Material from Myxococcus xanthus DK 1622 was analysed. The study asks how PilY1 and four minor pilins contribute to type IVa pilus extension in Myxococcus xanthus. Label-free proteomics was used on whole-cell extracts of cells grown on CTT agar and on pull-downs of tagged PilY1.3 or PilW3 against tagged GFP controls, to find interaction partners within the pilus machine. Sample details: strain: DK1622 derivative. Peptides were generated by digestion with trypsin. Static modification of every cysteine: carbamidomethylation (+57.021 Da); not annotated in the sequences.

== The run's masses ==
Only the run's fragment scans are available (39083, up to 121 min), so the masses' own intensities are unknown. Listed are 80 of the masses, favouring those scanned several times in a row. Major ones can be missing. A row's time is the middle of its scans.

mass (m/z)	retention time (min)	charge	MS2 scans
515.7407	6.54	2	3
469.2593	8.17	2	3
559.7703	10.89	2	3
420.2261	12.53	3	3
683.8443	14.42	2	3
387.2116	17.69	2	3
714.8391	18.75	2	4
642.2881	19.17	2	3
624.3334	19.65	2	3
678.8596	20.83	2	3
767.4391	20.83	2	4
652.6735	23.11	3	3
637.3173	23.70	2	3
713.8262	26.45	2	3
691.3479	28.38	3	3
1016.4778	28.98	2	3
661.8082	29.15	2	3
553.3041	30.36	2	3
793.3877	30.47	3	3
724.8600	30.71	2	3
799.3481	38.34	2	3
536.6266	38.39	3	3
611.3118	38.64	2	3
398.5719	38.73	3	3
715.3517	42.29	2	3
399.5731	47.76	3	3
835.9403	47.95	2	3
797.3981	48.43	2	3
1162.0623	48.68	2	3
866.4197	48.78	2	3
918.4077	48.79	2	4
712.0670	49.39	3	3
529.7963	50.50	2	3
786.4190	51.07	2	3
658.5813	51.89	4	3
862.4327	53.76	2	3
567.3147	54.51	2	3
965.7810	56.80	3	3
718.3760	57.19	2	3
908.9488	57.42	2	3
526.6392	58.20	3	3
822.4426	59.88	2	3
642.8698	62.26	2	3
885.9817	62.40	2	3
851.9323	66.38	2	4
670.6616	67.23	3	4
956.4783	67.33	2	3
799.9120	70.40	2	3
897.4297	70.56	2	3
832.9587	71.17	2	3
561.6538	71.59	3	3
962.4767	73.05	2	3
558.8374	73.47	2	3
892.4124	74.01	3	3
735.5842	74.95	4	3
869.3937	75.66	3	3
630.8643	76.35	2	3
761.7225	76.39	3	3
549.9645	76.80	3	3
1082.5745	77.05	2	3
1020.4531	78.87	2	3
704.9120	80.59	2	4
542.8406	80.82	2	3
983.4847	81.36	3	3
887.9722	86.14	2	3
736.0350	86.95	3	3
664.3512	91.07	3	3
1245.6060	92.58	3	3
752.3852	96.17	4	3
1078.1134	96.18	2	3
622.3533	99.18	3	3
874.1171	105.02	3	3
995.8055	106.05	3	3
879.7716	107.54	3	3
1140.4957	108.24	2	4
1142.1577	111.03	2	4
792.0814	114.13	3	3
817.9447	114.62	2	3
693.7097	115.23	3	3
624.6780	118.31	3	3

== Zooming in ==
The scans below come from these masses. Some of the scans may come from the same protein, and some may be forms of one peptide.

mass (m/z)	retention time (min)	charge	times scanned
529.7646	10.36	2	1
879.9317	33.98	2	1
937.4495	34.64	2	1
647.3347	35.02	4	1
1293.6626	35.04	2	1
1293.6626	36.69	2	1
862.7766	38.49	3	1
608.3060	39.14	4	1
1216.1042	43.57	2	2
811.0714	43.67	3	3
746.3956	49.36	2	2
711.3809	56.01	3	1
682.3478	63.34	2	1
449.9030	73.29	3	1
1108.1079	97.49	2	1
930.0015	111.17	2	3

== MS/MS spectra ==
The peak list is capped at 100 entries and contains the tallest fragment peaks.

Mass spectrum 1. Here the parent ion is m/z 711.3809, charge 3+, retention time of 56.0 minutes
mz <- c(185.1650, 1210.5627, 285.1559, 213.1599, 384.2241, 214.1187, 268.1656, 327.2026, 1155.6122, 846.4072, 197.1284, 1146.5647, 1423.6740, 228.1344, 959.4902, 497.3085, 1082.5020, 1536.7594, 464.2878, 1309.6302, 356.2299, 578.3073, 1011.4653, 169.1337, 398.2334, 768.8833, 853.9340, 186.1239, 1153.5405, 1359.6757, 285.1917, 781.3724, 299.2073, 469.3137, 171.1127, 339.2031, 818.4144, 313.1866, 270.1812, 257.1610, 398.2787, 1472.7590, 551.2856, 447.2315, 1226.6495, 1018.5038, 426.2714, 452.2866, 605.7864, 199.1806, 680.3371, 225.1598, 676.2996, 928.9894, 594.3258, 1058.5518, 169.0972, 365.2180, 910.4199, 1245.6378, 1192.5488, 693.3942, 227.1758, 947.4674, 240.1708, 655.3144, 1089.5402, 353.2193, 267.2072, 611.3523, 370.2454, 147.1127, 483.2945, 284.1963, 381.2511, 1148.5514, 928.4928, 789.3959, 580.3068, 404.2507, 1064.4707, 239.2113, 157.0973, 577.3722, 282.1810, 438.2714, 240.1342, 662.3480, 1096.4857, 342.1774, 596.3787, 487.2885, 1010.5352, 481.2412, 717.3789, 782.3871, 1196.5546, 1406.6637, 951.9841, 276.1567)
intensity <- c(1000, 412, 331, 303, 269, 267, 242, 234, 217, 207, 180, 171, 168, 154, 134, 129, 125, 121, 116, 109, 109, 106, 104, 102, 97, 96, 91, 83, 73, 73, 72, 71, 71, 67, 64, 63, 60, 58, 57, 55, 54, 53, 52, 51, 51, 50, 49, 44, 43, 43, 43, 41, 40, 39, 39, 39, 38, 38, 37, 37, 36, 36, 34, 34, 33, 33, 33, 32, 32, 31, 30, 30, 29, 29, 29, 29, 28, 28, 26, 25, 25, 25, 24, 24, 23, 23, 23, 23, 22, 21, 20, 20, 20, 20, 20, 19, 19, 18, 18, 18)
Identified fragments: [(147.1127, "y1"), (157.0973, "VG internal"), (171.1127, "VA internal"), (185.1650, "a2"), (186.1239, "NV-CO internal"), (213.1599, "b2"), (214.1187, "NV internal"), (228.1344, "IN internal"), (270.1812, "b3"), (276.1567, "y2"), (284.1963, "AVI internal"), (285.1559, "GGVA internal"), (299.2073, "a4"), (313.1866, "VGGV internal"), (327.2026, "b4"), (342.1774, "NVGA internal"), (384.2241, "INVG internal"), (398.2787, "a5"), (404.2507, "y3"), (426.2714, "b5"), (469.3137, "a6"), (487.2885, "y4-CH4SO"), (497.3085, "b6"), (551.2856, "y4"), (596.3787, "b7"), (605.7864, "y11++"), (655.3144, "y12++"), (717.3789, "y6-CH4SO"), (768.8833, "y14++"), (781.3724, "y6"), (818.4144, "y15++"), (853.9340, "y16++"), (910.4199, "y7"), (928.9894, "b19++"), (947.4674, "y8-CH4SO"), (951.9841, "y19-NH3++"), (1011.4653, "y8"), (1018.5038, "y9-CH4SO"), (1082.5020, "y9"), (1089.5402, "y10-CH4SO"), (1146.5647, "y11-CH4SO"), (1153.5405, "y10"), (1192.5488, "y11-H2O"), (1210.5627, "y11"), (1245.6378, "y12-CH4SO"), (1309.6302, "y12"), (1359.6757, "y13-CH4SO"), (1423.6740, "y13"), (1472.7590, "y14-CH4SO"), (1536.7594, "y14")]
Sequence: LVGGVAVINVGAATETEM(ox)KEK
Probability correct: 99%

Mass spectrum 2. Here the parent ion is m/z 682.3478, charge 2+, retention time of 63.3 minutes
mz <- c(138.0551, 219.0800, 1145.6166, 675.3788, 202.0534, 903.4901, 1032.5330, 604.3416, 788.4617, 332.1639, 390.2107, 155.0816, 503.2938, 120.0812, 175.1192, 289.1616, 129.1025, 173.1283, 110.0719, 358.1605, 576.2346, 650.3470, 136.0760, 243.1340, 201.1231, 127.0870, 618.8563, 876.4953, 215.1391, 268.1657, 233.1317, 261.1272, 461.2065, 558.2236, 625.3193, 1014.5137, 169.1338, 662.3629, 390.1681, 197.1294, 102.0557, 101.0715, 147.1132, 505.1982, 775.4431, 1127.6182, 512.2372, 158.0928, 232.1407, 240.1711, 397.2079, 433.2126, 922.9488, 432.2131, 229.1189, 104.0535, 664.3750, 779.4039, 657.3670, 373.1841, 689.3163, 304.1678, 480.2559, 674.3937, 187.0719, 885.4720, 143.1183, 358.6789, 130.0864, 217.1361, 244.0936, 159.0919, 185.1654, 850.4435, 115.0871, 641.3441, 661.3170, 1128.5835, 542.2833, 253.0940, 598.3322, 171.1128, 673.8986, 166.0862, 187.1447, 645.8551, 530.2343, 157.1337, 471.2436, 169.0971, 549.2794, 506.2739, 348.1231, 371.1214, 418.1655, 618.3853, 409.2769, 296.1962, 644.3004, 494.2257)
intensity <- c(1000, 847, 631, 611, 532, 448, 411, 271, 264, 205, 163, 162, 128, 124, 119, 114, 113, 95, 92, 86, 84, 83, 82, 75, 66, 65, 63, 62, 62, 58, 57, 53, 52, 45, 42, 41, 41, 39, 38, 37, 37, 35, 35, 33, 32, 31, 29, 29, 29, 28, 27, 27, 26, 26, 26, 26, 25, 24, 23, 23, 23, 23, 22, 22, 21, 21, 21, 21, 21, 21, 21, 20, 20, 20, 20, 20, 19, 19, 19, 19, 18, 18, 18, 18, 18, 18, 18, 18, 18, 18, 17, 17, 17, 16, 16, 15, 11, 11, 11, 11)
Identified fragments: [(102.0557, "imm(E)"), (104.0535, "imm(M)"), (155.0816, "b2-CH4SO"), (158.0928, "y1-NH3"), (175.1192, "y1"), (187.1447, "TL-CO internal"), (197.1294, "TL-H2O internal"), (215.1391, "TL internal"), (219.0800, "b2"), (229.1189, "DI internal"), (232.1407, "y2"), (233.1317, "M(ox)L-CO internal"), (243.1340, "LE internal"), (261.1272, "M(ox)L internal"), (268.1657, "b3-CH4SO"), (289.1616, "y3"), (304.1678, "a3"), (332.1639, "b3"), (358.1605, "LED internal"), (373.1841, "y4-NH3"), (390.1681, "M(ox)LE internal"), (390.2107, "y4"), (397.2079, "b4-CH4SO"), (433.2126, "a4"), (461.2065, "b4"), (471.2436, "LEDI internal"), (503.2938, "y5"), (505.1982, "M(ox)LED internal"), (512.2372, "b5-CH4SO"), (558.2236, "b5-H2O"), (576.2346, "b5"), (604.3416, "y6"), (625.3193, "b6-CH4SO"), (650.3470, "precursor-CH4SO++"), (657.3670, "y7-H2O"), (675.3788, "y7"), (689.3163, "b6"), (788.4617, "y8"), (885.4720, "y9-H2O"), (903.4901, "y9"), (1014.5137, "y10-H2O"), (1032.5330, "y10"), (1128.5835, "y11-NH3"), (1145.6166, "y11")]
Sequence: AM(ox)LEDIATLTGGR
Probability correct: 99%
Probable co-eluting peptide: SLPPQHQQFMADALAAYR [z=3] - b2 201.1231, y4 480.2559, y6 664.3750, y7 779.4039, y8 850.4435

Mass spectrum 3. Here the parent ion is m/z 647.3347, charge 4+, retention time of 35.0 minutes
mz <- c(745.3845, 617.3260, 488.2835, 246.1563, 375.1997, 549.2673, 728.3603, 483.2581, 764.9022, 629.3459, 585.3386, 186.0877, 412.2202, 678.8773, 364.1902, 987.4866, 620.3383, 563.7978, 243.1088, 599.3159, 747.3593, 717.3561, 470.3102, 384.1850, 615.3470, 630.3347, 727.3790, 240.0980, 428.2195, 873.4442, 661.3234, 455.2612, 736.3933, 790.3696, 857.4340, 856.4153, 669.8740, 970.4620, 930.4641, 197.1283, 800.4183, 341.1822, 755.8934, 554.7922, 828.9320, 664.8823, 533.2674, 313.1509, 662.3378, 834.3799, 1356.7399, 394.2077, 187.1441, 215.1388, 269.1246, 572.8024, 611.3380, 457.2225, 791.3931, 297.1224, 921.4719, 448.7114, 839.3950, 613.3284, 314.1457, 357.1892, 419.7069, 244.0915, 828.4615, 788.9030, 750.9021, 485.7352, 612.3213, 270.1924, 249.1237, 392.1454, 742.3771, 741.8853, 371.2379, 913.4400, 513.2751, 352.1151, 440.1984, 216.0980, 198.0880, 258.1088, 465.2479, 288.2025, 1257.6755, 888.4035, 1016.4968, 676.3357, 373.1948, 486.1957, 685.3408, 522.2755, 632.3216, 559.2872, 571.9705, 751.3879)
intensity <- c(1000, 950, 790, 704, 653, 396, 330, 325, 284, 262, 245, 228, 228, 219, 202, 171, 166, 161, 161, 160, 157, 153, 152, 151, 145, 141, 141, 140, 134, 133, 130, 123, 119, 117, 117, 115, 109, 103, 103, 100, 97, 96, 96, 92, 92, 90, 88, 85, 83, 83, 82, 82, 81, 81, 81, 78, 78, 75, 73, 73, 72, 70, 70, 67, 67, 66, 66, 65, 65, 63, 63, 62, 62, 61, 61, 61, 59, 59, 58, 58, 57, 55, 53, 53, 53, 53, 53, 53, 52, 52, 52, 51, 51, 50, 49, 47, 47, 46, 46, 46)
Identified fragments: [(186.0877, "GQ internal"), (187.1441, "IT-CO internal"), (197.1283, "IT-H2O internal"), (198.0880, "NT-H2O internal"), (215.1388, "IT internal"), (216.0980, "NT internal"), (240.0980, "QE-H2O internal"), (243.1088, "GGQ internal"), (244.0915, "DGA internal"), (246.1563, "y2"), (258.1088, "QE internal"), (270.1924, "b2"), (314.1457, "GQQ internal"), (357.1892, "y3-H2O"), (364.1902, "y6-H2O++"), (371.2379, "b3"), (373.1948, "y6++"), (375.1997, "y3"), (428.2195, "y7-H2O++"), (457.2225, "y8-NH3++"), (470.3102, "b4"), (485.7352, "y9-NH3++"), (488.2835, "y4"), (513.2751, "b9-H2O++"), (522.2755, "b9++"), (549.2673, "y11-H2O++"), (563.7978, "b10-H2O++"), (571.9705, "b17+++"), (572.8024, "b10++"), (585.3386, "b5"), (599.3159, "y5-H2O"), (617.3260, "y5"), (620.3383, "b11-H2O++"), (629.3459, "b11++"), (669.8740, "b12-H2O++"), (678.8773, "b12++"), (727.3790, "y6-H2O"), (728.3603, "y6-NH3"), (736.3933, "b13++"), (745.3845, "y6"), (755.8934, "b14-H2O++"), (764.9022, "b14++"), (800.4183, "b15++"), (828.4615, "b7"), (828.9320, "b16++"), (856.4153, "y7-NH3"), (857.4340, "b17++"), (873.4442, "y7"), (913.4400, "y8-NH3"), (921.4719, "b18++"), (930.4641, "y8"), (970.4620, "y9-NH3"), (987.4866, "y9"), (1257.6755, "b11"), (1356.7399, "b12")]
Sequence: RITVDKDNTTIVDGAGGQQEIEAR
Probability correct: 99%

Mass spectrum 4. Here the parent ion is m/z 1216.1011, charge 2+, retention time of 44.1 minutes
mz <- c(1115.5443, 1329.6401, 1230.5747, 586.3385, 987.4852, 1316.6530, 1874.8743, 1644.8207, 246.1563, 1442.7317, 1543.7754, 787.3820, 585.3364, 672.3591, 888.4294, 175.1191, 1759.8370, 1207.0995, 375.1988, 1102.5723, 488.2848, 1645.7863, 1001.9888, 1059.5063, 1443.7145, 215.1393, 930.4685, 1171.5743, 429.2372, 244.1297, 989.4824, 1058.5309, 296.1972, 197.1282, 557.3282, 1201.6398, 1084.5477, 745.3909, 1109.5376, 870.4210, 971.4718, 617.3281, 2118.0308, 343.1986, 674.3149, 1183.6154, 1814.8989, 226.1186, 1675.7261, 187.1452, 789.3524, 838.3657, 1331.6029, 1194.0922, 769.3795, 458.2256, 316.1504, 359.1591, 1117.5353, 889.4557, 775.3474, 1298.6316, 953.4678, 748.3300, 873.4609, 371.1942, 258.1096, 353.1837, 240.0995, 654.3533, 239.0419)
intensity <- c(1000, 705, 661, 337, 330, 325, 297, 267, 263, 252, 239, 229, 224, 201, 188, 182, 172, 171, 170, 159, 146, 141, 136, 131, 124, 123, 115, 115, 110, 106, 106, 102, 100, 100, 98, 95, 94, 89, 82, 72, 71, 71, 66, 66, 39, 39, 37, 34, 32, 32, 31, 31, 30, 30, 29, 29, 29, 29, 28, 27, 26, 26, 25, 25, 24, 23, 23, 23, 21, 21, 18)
Relative to scan 3, this peptide measures about 155.12 Da lighter. Shared peaks include scan 3's y2, y3, y4, y5, y6, y8 and y9. Shifted by that mass: scan 3's b11 to 1102.5723 (b10 here), b12 to 1201.6398 (b11 here).
Identified fragments: [(175.1191, "y1"), (187.1452, "a2"), (197.1282, "b2-H2O"), (215.1393, "b2"), (240.0995, "QE-H2O internal"), (244.1297, "DK internal"), (246.1563, "y2"), (258.1096, "QE internal"), (296.1972, "b3-H2O"), (316.1504, "TVD internal"), (343.1986, "VDK internal"), (353.1837, "QEI-H2O internal"), (359.1591, "DKD internal"), (371.1942, "QEI internal"), (375.1988, "y3"), (429.2372, "b4"), (458.2256, "VDKD internal"), (488.2848, "y4"), (557.3282, "b5"), (617.3281, "y5"), (654.3533, "b6-H2O"), (672.3591, "b6"), (745.3909, "y6"), (769.3795, "b7-H2O"), (787.3820, "b7"), (870.4210, "b8-H2O"), (888.4294, "b8"), (930.4685, "y8"), (971.4718, "b9-H2O"), (987.4852, "y9"), (989.4824, "b9"), (1001.9888, "y19++"), (1058.5309, "y10"), (1059.5063, "y20++"), (1084.5477, "b10-H2O"), (1102.5723, "b10"), (1115.5443, "y11"), (1183.6154, "b11-H2O"), (1201.6398, "b11"), (1207.0995, "precursor-H2O++"), (1230.5747, "y12"), (1298.6316, "b12-H2O"), (1316.6530, "b12"), (1329.6401, "y13"), (1442.7317, "y14"), (1543.7754, "y15"), (1644.8207, "y16"), (1759.8370, "y17"), (1814.8989, "b18"), (1874.8743, "y18"), (2118.0308, "y20")]
Sequence: ITVDKDN(deam)TTIVDGAGGQQEIEAR
Probability correct: 99%

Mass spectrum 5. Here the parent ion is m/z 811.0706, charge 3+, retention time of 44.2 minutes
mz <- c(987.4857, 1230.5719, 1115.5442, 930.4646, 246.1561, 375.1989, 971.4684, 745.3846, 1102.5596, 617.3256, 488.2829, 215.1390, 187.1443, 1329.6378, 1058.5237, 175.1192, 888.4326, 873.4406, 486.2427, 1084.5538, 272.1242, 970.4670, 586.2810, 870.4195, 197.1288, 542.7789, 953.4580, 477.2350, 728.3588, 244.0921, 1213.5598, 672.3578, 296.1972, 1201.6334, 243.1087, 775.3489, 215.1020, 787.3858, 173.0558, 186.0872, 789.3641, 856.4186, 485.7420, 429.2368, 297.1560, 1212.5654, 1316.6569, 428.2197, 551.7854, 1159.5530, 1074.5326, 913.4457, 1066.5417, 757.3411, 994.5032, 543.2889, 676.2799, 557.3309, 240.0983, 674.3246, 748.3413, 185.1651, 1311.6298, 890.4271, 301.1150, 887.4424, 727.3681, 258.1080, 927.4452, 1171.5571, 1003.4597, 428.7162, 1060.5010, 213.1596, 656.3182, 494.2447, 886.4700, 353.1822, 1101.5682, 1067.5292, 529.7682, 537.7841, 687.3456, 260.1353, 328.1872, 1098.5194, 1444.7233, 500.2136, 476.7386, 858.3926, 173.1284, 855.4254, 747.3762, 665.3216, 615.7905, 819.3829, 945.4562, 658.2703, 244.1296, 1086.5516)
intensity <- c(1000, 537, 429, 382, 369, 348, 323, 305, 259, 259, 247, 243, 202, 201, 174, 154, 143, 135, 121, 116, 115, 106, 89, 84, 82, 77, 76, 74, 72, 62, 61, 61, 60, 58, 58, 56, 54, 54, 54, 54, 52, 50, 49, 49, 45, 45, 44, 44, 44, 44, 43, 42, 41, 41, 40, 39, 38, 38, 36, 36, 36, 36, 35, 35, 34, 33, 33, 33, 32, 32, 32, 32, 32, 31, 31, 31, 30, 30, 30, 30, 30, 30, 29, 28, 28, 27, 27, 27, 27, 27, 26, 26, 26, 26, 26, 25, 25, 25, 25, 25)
Same neutral mass as scan 4, at another charge and at about the same time. The peaks in common include that scan's y5, y6, y8, y9, y10, y11, y12 and y13.
Identified fragments: [(173.0558, "DG internal"), (175.1192, "y1"), (185.1651, "IV-CO internal"), (186.0872, "GQ internal"), (187.1443, "a2"), (197.1288, "b2-H2O"), (213.1596, "IV internal"), (215.1020, "VD internal"), (215.1390, "b2"), (240.0983, "QE-H2O internal"), (243.1087, "GGQ internal"), (244.0921, "DGA internal"), (244.1296, "DK internal"), (246.1561, "y2"), (258.1080, "QE internal"), (272.1242, "VDG internal"), (296.1972, "b3-H2O"), (301.1150, "DGAG internal"), (328.1872, "IVD internal"), (375.1989, "y3"), (428.2197, "y7-H2O++"), (428.7162, "y7-NH3++"), (429.2368, "b4"), (486.2427, "b9-H2O++"), (488.2829, "y4"), (494.2447, "y9++"), (529.7682, "y10++"), (542.7789, "b10-H2O++"), (551.7854, "b10++"), (557.3309, "b5"), (615.7905, "y12++"), (617.3256, "y5"), (656.3182, "y13-H2O++"), (665.3216, "y13++"), (672.3578, "b6"), (687.3456, "b13++"), (727.3681, "y6-H2O"), (728.3588, "y6-NH3"), (745.3846, "y6"), (787.3858, "b7"), (855.4254, "y7-H2O"), (856.4186, "y7-NH3"), (870.4195, "b8-H2O"), (873.4406, "y7"), (888.4326, "b8"), (913.4457, "y8-NH3"), (930.4646, "y8"), (970.4670, "y9-NH3"), (971.4684, "b9-H2O"), (987.4857, "y9"), (1058.5237, "y10"), (1084.5538, "b10-H2O"), (1098.5194, "y11-NH3"), (1102.5596, "b10"), (1115.5442, "y11"), (1159.5530, "y22++"), (1201.6334, "b11"), (1212.5654, "y12-H2O"), (1213.5598, "y12-H2O M+1"), (1230.5719, "y12"), (1311.6298, "y13-H2O"), (1316.6569, "b12"), (1329.6378, "y13"), (1444.7233, "b14")]
Sequence: ITVDKDN(deam)TTIVDGAGGQQEIEAR
Probability correct: 98%

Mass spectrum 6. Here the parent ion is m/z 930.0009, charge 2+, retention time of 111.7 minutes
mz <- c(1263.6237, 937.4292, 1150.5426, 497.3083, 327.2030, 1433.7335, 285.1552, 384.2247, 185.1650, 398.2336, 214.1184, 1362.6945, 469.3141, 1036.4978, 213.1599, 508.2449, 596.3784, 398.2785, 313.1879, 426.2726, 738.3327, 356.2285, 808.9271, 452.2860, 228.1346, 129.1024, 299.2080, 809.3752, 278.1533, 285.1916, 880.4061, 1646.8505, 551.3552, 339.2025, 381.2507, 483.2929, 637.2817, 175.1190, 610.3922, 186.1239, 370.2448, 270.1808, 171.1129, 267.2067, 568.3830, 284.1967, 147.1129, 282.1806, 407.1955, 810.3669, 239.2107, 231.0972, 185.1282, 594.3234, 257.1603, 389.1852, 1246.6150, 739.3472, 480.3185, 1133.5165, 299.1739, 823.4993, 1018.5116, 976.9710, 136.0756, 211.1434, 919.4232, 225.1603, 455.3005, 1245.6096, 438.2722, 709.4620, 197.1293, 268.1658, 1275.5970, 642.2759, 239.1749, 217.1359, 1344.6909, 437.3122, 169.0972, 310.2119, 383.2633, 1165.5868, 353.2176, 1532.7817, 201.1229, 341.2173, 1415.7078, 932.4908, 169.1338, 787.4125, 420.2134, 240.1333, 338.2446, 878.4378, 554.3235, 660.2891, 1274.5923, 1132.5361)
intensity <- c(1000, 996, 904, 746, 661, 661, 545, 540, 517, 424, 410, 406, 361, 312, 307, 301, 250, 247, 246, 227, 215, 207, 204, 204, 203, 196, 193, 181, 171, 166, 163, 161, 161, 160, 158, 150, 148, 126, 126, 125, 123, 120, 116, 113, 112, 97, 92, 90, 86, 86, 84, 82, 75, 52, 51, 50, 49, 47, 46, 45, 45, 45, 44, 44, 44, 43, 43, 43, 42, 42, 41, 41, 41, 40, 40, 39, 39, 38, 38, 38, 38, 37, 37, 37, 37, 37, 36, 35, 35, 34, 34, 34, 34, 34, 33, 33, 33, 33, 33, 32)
Against scan 1, the neutral mass is about 273.13 Da lighter. The peaks in common include scan 1's b2, b3, b4, b5, b6, b7 and y1. Moved by the same mass: scan 1's y4 to 278.1533 (y2 here), y6 to 508.2449 (y4 here), y7 to 637.2817 (y5 here), y8 to 738.3327 (y6 here), y9 to 809.3752 (y7 here).
Identified fragments: [(129.1024, "y1-H2O"), (147.1129, "y1"), (171.1129, "VA internal"), (185.1650, "a2"), (186.1239, "NV-CO internal"), (213.1599, "b2"), (214.1184, "NV internal"), (228.1346, "IN internal"), (231.0972, "TE internal"), (270.1808, "b3"), (278.1533, "y2"), (284.1967, "AVI internal"), (285.1552, "GGVA internal"), (299.1739, "VGAA internal"), (299.2080, "a4"), (313.1879, "VGGV internal"), (327.2030, "b4"), (383.2633, "VAVI internal"), (384.2247, "INVG internal"), (389.1852, "y3-H2O"), (398.2785, "a5"), (407.1955, "y3"), (426.2726, "b5"), (469.3141, "a6"), (497.3083, "b6"), (508.2449, "y4"), (568.3830, "a7"), (596.3784, "b7"), (637.2817, "y5"), (709.4620, "b8"), (738.3327, "y6"), (809.3752, "y7"), (823.4993, "b9"), (880.4061, "y8"), (919.4232, "y9-H2O"), (937.4292, "y9"), (1036.4978, "y10"), (1132.5361, "y11-H2O"), (1133.5165, "y11-NH3"), (1150.5426, "y11"), (1245.6096, "y12-H2O"), (1246.6150, "y12-H2O M+1"), (1263.6237, "y12"), (1344.6909, "y13-H2O"), (1362.6945, "y13"), (1415.7078, "y14-H2O"), (1433.7335, "y14"), (1646.8505, "y17")]
Sequence: LVGGVAVINVGAATETEMK
Probability correct: 99%

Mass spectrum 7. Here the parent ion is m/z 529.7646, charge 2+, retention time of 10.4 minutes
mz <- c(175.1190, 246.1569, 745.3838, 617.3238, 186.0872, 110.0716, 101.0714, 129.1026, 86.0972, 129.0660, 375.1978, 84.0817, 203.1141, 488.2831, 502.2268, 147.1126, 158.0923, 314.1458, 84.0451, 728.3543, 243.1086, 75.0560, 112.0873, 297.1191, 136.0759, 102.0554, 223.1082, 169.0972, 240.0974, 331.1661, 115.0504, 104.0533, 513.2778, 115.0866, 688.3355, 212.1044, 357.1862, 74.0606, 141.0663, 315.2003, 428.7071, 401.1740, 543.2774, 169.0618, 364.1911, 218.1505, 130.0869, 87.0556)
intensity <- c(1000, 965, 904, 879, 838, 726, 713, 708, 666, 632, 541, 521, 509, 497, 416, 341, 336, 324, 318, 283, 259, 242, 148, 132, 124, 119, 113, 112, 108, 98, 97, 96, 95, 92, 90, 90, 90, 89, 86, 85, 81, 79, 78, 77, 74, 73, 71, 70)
Against scan 3, this peptide measures about 1527.80 Da lighter. Shared peaks include scan 3's y2, y3, y4, y5 and y6.
Identified fragments: [(84.0451, "imm(E-H2O)"), (86.0972, "imm(L/I)"), (87.0556, "GG-CO internal"), (101.0714, "a2"), (102.0554, "imm(E)"), (112.0873, "imm(R-NH3)"), (115.0504, "GG internal"), (129.0660, "b2"), (158.0923, "a3"), (175.1190, "y1"), (186.0872, "b3"), (243.1086, "GGQ internal"), (246.1569, "y2"), (297.1191, "b4-NH3"), (314.1458, "b4"), (357.1862, "y3-H2O"), (364.1911, "y6-H2O++"), (375.1978, "y3"), (428.7071, "y7-NH3++"), (488.2831, "y4"), (617.3238, "y5"), (728.3543, "y6-NH3"), (745.3838, "y6")]
Sequence: AGGQQEIEAR
Probability correct: 99%

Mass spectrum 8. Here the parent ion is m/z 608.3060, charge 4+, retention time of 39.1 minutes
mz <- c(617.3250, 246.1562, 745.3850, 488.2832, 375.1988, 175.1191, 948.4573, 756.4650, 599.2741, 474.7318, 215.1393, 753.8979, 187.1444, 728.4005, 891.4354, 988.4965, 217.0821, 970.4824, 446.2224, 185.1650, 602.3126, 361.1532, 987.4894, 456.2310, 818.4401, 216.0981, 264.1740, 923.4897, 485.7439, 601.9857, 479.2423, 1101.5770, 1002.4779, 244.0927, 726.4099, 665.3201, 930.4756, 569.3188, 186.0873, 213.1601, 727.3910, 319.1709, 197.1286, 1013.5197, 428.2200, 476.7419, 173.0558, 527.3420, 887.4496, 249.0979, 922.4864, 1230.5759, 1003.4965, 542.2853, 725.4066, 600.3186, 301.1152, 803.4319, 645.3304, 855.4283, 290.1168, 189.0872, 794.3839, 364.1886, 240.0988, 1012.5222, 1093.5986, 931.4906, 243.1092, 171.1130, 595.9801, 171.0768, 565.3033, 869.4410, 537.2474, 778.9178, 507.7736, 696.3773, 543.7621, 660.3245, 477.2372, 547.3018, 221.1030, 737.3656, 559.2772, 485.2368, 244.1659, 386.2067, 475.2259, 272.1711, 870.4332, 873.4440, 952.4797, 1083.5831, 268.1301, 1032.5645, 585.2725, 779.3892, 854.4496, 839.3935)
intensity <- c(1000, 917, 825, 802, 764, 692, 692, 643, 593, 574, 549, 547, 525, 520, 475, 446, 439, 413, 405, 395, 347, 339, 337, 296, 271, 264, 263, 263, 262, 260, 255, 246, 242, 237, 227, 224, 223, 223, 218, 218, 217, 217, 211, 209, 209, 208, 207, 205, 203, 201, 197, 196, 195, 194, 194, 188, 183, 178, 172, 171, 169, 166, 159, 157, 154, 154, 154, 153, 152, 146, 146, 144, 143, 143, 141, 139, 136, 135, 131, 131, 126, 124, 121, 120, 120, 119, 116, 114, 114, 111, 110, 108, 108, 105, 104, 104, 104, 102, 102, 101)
Relative to scan 4, this peptide measures about 0.99 Da lighter. The peaks in common include that scan's y1, y2, y3, y4, y5, y6, y9 and y12. Shifted by that mass: that scan's b8 to 887.4496, b9 to 988.4965, b10 to 1101.5770.
Identified fragments: [(175.1191, "y1"), (186.0873, "GAG internal"), (187.1444, "a2"), (197.1286, "b2-H2O"), (215.1393, "b2"), (243.1092, "GGQ internal"), (244.0927, "DGA internal"), (246.1562, "y2"), (301.1152, "DGAG internal"), (364.1886, "y6-H2O++"), (375.1988, "y3"), (428.2200, "y7-H2O++"), (485.2368, "y9-H2O++"), (485.7439, "b9-H2O++"), (488.2832, "y4"), (542.2853, "b10-H2O++"), (617.3250, "y5"), (665.3201, "y13++"), (745.3850, "y6"), (779.3892, "b16++"), (855.4283, "y7-H2O"), (869.4410, "b8-H2O"), (873.4440, "y7"), (887.4496, "b8"), (970.4824, "b9-H2O"), (987.4894, "y9"), (988.4965, "b9"), (1101.5770, "b10"), (1230.5759, "y12")]
Sequence: ITVDKDNTTIVDGAGGQQEIEAR
Probability correct: 99%

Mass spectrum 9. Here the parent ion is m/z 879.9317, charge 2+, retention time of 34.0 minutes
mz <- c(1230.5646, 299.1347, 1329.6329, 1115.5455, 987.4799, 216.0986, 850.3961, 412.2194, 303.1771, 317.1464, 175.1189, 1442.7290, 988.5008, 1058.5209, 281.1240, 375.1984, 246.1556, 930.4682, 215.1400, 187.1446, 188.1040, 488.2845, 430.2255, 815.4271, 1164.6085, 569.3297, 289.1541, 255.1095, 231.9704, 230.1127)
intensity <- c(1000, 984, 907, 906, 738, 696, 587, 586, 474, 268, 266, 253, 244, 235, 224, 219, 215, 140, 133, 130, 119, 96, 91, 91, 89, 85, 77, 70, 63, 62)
Compared with scan 8, the neutral mass is about 671.35 Da lighter. Shared peaks include that scan's y1, y2, y3, y4, y9 and y12. Shifted by that mass: scan 8's b8 to 216.0986 (b2 here), b9 to 317.1464 (b3 here), b10 to 430.2255 (b4 here).
Identified fragments: [(175.1189, "y1"), (187.1446, "TI-CO internal"), (188.1040, "a2"), (215.1400, "TI internal"), (216.0986, "b2"), (246.1556, "y2"), (289.1541, "a3"), (299.1347, "b3-H2O"), (317.1464, "b3"), (375.1984, "y3"), (412.2194, "b4-H2O"), (430.2255, "b4"), (488.2845, "y4"), (930.4682, "y8"), (987.4799, "y9"), (1058.5209, "y10"), (1115.5455, "y11"), (1230.5646, "y12"), (1329.6329, "y13"), (1442.7290, "y14")]
Sequence: NTTIVDGAGGQQEIEAR
Probability correct: 99%

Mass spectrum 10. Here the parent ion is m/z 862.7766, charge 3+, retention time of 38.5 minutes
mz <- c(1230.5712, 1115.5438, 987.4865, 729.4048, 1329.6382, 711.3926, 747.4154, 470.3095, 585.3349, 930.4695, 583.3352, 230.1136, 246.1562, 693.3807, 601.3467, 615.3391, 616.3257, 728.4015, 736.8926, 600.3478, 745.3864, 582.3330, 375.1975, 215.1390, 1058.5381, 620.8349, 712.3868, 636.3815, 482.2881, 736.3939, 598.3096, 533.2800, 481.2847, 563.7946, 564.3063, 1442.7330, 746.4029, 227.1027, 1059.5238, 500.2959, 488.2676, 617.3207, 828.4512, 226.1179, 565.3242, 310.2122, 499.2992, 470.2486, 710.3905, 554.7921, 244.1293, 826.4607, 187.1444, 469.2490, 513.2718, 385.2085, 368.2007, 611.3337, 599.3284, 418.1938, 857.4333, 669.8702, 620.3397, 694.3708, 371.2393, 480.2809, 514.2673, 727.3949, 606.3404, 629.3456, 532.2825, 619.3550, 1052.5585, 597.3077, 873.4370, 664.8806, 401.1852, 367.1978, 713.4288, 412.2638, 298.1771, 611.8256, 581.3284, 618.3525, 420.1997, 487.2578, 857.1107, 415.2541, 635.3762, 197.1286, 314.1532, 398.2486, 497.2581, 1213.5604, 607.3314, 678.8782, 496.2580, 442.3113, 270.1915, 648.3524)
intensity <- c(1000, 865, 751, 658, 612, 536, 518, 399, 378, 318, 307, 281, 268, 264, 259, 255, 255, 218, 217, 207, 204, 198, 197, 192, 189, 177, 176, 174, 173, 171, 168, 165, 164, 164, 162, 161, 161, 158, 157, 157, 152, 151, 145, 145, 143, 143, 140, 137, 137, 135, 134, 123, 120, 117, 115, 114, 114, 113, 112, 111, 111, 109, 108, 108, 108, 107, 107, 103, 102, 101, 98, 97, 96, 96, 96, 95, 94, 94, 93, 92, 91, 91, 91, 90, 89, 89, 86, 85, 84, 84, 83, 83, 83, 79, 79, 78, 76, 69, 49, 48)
The same neutral mass as scan 3, in a different charge state, but 3 min later. Shared peaks include that scan's b17++, y2, y3, y5, y6, y7, y8 and y9.
Identified fragments: [(187.1444, "IT-CO internal"), (197.1286, "IT-H2O internal"), (215.1390, "IT internal"), (244.1293, "DK internal"), (246.1562, "y2"), (270.1915, "b2"), (371.2393, "b3"), (375.1975, "y3"), (385.2085, "IVDG internal"), (415.2541, "TTIV internal"), (442.3113, "a4"), (470.3095, "b4"), (513.2718, "b9-H2O++"), (563.7946, "b10-H2O++"), (585.3349, "b5"), (617.3207, "y5"), (620.3397, "b11-H2O++"), (620.8349, "b11-NH3++"), (629.3456, "b11++"), (669.8702, "b12-H2O++"), (678.8782, "b12++"), (713.4288, "b6"), (727.3949, "b13-H2O++"), (736.3939, "b13++"), (736.8926, "b13++ M+1"), (745.3864, "y6"), (828.4512, "b7"), (857.1107, "precursor-NH3+++"), (857.4333, "b17++"), (873.4370, "y7"), (930.4695, "y8"), (987.4865, "y9"), (1058.5381, "y10"), (1115.5438, "y11"), (1213.5604, "y12-NH3"), (1230.5712, "y12"), (1329.6382, "y13"), (1442.7330, "y14")]
Sequence: RITVDKDNTTIVDGAGGQQEIEAR
Probability correct: 99%

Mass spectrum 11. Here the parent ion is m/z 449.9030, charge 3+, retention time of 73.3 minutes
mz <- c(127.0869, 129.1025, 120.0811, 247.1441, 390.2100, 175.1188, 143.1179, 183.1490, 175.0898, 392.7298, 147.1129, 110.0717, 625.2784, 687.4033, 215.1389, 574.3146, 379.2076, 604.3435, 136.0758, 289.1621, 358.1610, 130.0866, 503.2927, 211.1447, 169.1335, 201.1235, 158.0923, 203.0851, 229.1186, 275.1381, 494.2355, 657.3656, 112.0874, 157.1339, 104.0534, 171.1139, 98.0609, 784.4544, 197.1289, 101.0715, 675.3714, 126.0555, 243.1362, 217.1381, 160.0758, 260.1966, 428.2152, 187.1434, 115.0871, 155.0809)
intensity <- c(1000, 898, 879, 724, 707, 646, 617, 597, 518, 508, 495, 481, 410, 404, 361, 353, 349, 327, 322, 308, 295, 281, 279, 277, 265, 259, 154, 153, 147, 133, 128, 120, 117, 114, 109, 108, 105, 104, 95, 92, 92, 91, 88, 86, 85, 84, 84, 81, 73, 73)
Against scan 2, the neutral mass is about 15.99 Da lighter. Recurring here: that scan's y1, y3, y4, y5, y6 and y7. Moved by the same mass: scan 2's b2 to 203.0851.
Identified fragments: [(104.0534, "imm(M)"), (112.0874, "imm(R-NH3)"), (158.0923, "y1-NH3"), (175.0898, "a2"), (175.1188, "y1"), (203.0851, "b2"), (289.1621, "y3"), (358.1610, "LED internal"), (390.2100, "y4"), (503.2927, "y5"), (604.3435, "y6"), (657.3656, "y7-H2O"), (675.3714, "y7")]
Sequence: AMLEDIATLTGGR
Probability correct: 99%

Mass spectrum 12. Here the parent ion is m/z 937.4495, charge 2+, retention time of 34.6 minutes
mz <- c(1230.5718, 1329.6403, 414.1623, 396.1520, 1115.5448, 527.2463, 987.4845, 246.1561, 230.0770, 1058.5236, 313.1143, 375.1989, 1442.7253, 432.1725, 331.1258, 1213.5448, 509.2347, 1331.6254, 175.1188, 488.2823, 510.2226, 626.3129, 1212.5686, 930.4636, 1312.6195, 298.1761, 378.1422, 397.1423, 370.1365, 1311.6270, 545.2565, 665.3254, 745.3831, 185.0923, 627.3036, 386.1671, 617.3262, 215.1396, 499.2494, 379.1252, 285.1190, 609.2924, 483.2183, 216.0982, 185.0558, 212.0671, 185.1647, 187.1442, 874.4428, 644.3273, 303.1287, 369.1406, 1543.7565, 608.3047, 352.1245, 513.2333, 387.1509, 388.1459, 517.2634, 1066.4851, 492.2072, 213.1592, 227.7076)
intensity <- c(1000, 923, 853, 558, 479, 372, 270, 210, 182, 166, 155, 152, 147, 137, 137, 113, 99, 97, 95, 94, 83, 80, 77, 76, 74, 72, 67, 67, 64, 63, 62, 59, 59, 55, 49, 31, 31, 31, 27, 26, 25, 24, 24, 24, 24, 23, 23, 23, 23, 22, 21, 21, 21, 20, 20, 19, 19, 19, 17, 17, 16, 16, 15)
Against scan 9, the neutral mass is about 115.04 Da heavier. The peaks in common include scan 9's y4, y8, y9, y10, y11, y12, y13 and y14. Moved by the same mass: scan 9's b2 to 331.1258 (b3 here), b3 to 432.1725 (b4 here), b4 to 545.2565 (b5 here).
Identified fragments: [(175.1188, "y1"), (185.1647, "IV-CO internal"), (187.1442, "TI-CO internal"), (212.0671, "b2-H2O"), (213.1592, "IV internal"), (215.1396, "TI internal"), (216.0982, "NT internal"), (230.0770, "b2"), (246.1561, "y2"), (303.1287, "a3"), (313.1143, "b3-H2O"), (331.1258, "b3"), (375.1989, "y3"), (386.1671, "QQE internal"), (414.1623, "b4-H2O"), (432.1725, "b4"), (488.2823, "y4"), (499.2494, "QQEI internal"), (517.2634, "a5"), (527.2463, "b5-H2O"), (545.2565, "b5"), (617.3262, "y5"), (626.3129, "b6-H2O"), (627.3036, "b6-NH3"), (644.3273, "b6"), (665.3254, "y13++"), (745.3831, "y6"), (930.4636, "y8"), (987.4845, "y9"), (1058.5236, "y10"), (1115.5448, "y11"), (1212.5686, "y12-H2O"), (1213.5448, "y12-NH3"), (1230.5718, "y12"), (1311.6270, "y13-H2O"), (1312.6195, "y13-NH3"), (1329.6403, "y13"), (1442.7253, "y14")]
Sequence: DNTTIVDGAGGQQEIEAR
Probability correct: 99%

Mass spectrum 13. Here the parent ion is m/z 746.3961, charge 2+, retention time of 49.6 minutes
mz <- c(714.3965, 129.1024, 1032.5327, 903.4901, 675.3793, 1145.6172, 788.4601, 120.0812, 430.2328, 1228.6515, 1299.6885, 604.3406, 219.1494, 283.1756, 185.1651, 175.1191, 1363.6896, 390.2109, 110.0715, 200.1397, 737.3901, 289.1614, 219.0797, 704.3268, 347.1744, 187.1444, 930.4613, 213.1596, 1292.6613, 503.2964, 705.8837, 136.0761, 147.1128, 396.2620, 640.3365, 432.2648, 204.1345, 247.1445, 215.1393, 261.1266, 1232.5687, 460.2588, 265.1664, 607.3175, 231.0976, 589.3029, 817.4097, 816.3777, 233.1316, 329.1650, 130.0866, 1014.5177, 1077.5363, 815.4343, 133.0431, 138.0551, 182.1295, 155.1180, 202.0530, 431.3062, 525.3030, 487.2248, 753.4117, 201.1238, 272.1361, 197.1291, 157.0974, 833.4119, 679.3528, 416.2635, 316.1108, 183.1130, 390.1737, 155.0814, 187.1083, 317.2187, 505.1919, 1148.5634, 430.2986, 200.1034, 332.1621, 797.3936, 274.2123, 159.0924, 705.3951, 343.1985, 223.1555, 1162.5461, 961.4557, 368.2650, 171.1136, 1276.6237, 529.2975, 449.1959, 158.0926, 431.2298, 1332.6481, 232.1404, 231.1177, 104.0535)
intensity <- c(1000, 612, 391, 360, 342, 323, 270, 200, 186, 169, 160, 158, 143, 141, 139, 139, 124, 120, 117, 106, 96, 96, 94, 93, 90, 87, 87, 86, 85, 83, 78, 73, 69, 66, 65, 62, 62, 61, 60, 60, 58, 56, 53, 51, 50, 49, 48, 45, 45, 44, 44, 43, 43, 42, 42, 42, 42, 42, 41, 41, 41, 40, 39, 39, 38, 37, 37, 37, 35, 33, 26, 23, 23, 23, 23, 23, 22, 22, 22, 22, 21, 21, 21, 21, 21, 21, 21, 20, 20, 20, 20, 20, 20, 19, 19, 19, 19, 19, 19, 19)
Compared with scan 2, this peptide measures about 128.10 Da heavier. Recurring here: that scan's y4, y5, y6, y7, y8, y9, y10 and y11. Shifted by that mass: that scan's b2 to 347.1744 (b3 here), b3 to 460.2588 (b4 here), b4 to 589.3029 (b5 here), b5 to 704.3268 (b6 here), b6 to 817.4097 (b7 here).
Identified fragments: [(104.0535, "imm(M)"), (158.0926, "y1-NH3"), (175.1191, "y1"), (182.1295, "b2-H2O"), (183.1130, "b2-NH3"), (200.1397, "b2"), (232.1404, "y2"), (272.1361, "y3-NH3"), (283.1756, "b3-CH4SO"), (289.1614, "y3"), (329.1650, "b3-H2O"), (332.1621, "AM(ox)L internal"), (347.1744, "b3"), (390.2109, "y4"), (396.2620, "b4-CH4SO"), (432.2648, "a4"), (460.2588, "b4"), (503.2964, "y5"), (525.3030, "b5-CH4SO"), (589.3029, "b5"), (604.3406, "y6"), (675.3793, "y7"), (704.3268, "b6"), (714.3965, "precursor-CH4SO++"), (737.3901, "precursor-H2O++"), (753.4117, "b7-CH4SO"), (788.4601, "y8"), (817.4097, "b7"), (903.4901, "y9"), (1014.5177, "y10-H2O"), (1032.5327, "y10"), (1145.6172, "y11"), (1228.6515, "y12-CH4SO"), (1292.6613, "y12"), (1299.6885, "y13-CH4SO"), (1363.6896, "y13")]
Sequence: KAM(ox)LEDIATLTGGR
Probability correct: 99%

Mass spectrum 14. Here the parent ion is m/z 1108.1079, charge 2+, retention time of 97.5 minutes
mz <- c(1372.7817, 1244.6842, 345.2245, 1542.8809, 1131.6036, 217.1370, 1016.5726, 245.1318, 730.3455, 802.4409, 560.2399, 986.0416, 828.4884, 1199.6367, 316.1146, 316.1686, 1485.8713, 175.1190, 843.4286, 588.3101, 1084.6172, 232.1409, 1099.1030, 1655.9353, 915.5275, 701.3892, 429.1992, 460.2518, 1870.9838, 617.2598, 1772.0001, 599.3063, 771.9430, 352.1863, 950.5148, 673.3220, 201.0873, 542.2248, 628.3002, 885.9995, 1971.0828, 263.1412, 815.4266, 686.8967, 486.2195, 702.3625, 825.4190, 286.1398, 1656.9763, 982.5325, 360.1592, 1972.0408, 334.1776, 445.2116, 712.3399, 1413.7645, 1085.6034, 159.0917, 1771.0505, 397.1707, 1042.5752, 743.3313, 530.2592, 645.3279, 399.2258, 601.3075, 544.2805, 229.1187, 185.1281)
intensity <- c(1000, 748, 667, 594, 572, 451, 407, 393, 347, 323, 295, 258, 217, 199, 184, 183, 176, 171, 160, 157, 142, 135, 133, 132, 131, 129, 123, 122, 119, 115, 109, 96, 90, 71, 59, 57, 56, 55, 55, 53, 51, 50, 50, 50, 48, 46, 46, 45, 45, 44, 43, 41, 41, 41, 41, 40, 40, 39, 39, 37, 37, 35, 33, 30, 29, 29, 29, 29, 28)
Identified fragments: [(175.1190, "y1"), (185.1281, "IA internal"), (201.0873, "AE internal"), (217.1370, "a2"), (229.1187, "DL internal"), (232.1409, "y2"), (245.1318, "b2"), (286.1398, "DLG internal"), (316.1146, "AED internal"), (316.1686, "b3"), (345.2245, "y3"), (399.2258, "DLGI internal"), (429.1992, "IAED internal"), (445.2116, "b4"), (460.2518, "y4"), (542.2248, "b5-H2O"), (560.2399, "b5"), (588.3101, "y5"), (645.3279, "a6"), (673.3220, "b6"), (686.8967, "y12++"), (701.3892, "y6"), (712.3399, "b7-H2O"), (730.3455, "b7"), (771.9430, "y14++"), (802.4409, "y7"), (825.4190, "b8-H2O"), (828.4884, "y15++"), (843.4286, "b8"), (885.9995, "y16++"), (915.5275, "y8"), (950.5148, "y17++"), (986.0416, "y18++"), (1016.5726, "y9"), (1042.5752, "y19++"), (1084.6172, "b10"), (1099.1030, "precursor-H2O++"), (1131.6036, "y10"), (1199.6367, "b11"), (1244.6842, "y11"), (1372.7817, "y12"), (1413.7645, "b13"), (1485.8713, "y13"), (1542.8809, "y14"), (1870.9838, "b17"), (1971.0828, "y18")]
Sequence: MIAEDLGIKLDTITLQDLGR
Probability correct: 99%

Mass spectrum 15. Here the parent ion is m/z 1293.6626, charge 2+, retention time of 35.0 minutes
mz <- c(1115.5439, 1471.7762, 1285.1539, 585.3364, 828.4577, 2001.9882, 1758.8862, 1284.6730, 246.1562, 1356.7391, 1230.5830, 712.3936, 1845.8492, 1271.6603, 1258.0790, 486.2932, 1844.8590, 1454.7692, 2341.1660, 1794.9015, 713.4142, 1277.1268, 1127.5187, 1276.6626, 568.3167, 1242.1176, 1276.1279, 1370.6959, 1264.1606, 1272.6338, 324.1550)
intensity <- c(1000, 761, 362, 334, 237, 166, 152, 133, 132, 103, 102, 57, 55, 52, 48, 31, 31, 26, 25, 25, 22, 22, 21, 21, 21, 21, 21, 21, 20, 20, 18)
The same neutral mass as scan 3, at another charge and at about the same time. Recurring here: that scan's b5, b7, b12 and y2.
Identified fragments: [(246.1562, "y2"), (585.3364, "b5"), (828.4577, "b7"), (1115.5439, "y11"), (1230.5830, "y12"), (1285.1539, "precursor-NH3++"), (1356.7391, "b12"), (1471.7762, "b13"), (2001.9882, "y19"), (2341.1660, "b22")]
Sequence: RITVDKDNTTIVDGAGGQQEIEAR
Probability correct: 60%

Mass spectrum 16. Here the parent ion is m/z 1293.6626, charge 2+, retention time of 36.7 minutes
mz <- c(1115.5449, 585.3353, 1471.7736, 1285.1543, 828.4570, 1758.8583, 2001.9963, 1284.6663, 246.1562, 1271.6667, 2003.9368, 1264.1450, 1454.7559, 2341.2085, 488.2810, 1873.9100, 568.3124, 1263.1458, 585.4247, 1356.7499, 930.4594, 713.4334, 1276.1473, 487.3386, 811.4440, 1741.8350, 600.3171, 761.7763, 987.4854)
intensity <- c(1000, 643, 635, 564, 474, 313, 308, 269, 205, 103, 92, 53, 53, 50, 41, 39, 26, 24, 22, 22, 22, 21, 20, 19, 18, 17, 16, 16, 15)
Same neutral mass as scan 3, in a different charge state, but 2 min later. The peaks in common include scan 3's b5, b7, b12, y2, y4, y8 and y9.
Identified fragments: [(246.1562, "y2"), (488.2810, "y4"), (568.3124, "b5-NH3"), (585.3353, "b5"), (713.4334, "b6"), (828.4570, "b7"), (930.4594, "y8"), (987.4854, "y9"), (1115.5449, "y11"), (1284.6663, "precursor-H2O++"), (1285.1543, "precursor-NH3++"), (1356.7499, "b12"), (1454.7559, "b13-NH3"), (1471.7736, "b13"), (1741.8350, "y17-NH3"), (1758.8583, "y17"), (1873.9100, "y18"), (2001.9963, "y19")]
Sequence: RITVDKDNTTIVDGAGGQQEIEAR
Probability correct: 90%

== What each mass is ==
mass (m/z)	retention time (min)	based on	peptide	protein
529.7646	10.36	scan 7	AGGQQEIEAR	groEL2
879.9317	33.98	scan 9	NTTIVDGAGGQQEIEAR	groEL2
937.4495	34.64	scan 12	DNTTIVDGAGGQQEIEAR	groEL2
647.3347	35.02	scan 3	RITVDKDNTTIVDGAGGQQEIEAR	groEL2
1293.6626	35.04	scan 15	RITVDKDNTTIVDGAGGQQEIEAR (uncertain)	groEL2, if the peptide is right
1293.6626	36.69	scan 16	RITVDKDNTTIVDGAGGQQEIEAR	groEL2
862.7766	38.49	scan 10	RITVDKDNTTIVDGAGGQQEIEAR	groEL2
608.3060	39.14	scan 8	ITVDKDNTTIVDGAGGQQEIEAR	groEL2
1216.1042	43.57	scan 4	ITVDKDN(deam)TTIVDGAGGQQEIEAR	groEL2
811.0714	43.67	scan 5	ITVDKDN(deam)TTIVDGAGGQQEIEAR	groEL2
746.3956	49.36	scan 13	KAM(ox)LEDIATLTGGR	groEL2
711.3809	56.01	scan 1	LVGGVAVINVGAATETEM(ox)KEK	groEL2 (or a close relative)
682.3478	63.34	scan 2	AM(ox)LEDIATLTGGR	groEL2
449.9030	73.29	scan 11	AMLEDIATLTGGR	groEL2
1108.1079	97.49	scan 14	MIAEDLGIKLDTITLQDLGR	groEL2
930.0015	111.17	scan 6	LVGGVAVINVGAATETEMK	groEL2 (or a close relative)

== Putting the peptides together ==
- Scans 1, 2, 3, 4, 5, 6, 7, 8, 9, 10, 11, 12, 13, 14 and 16: 10 peptides of Chaperonin GroEL 2 (groEL2, Q1D2S1). These scans cover residues 285-318, 321-344 and 371-391 of its 549 residues. 2 of the peptides could also come from a close relative. Scan 15 may belong here too.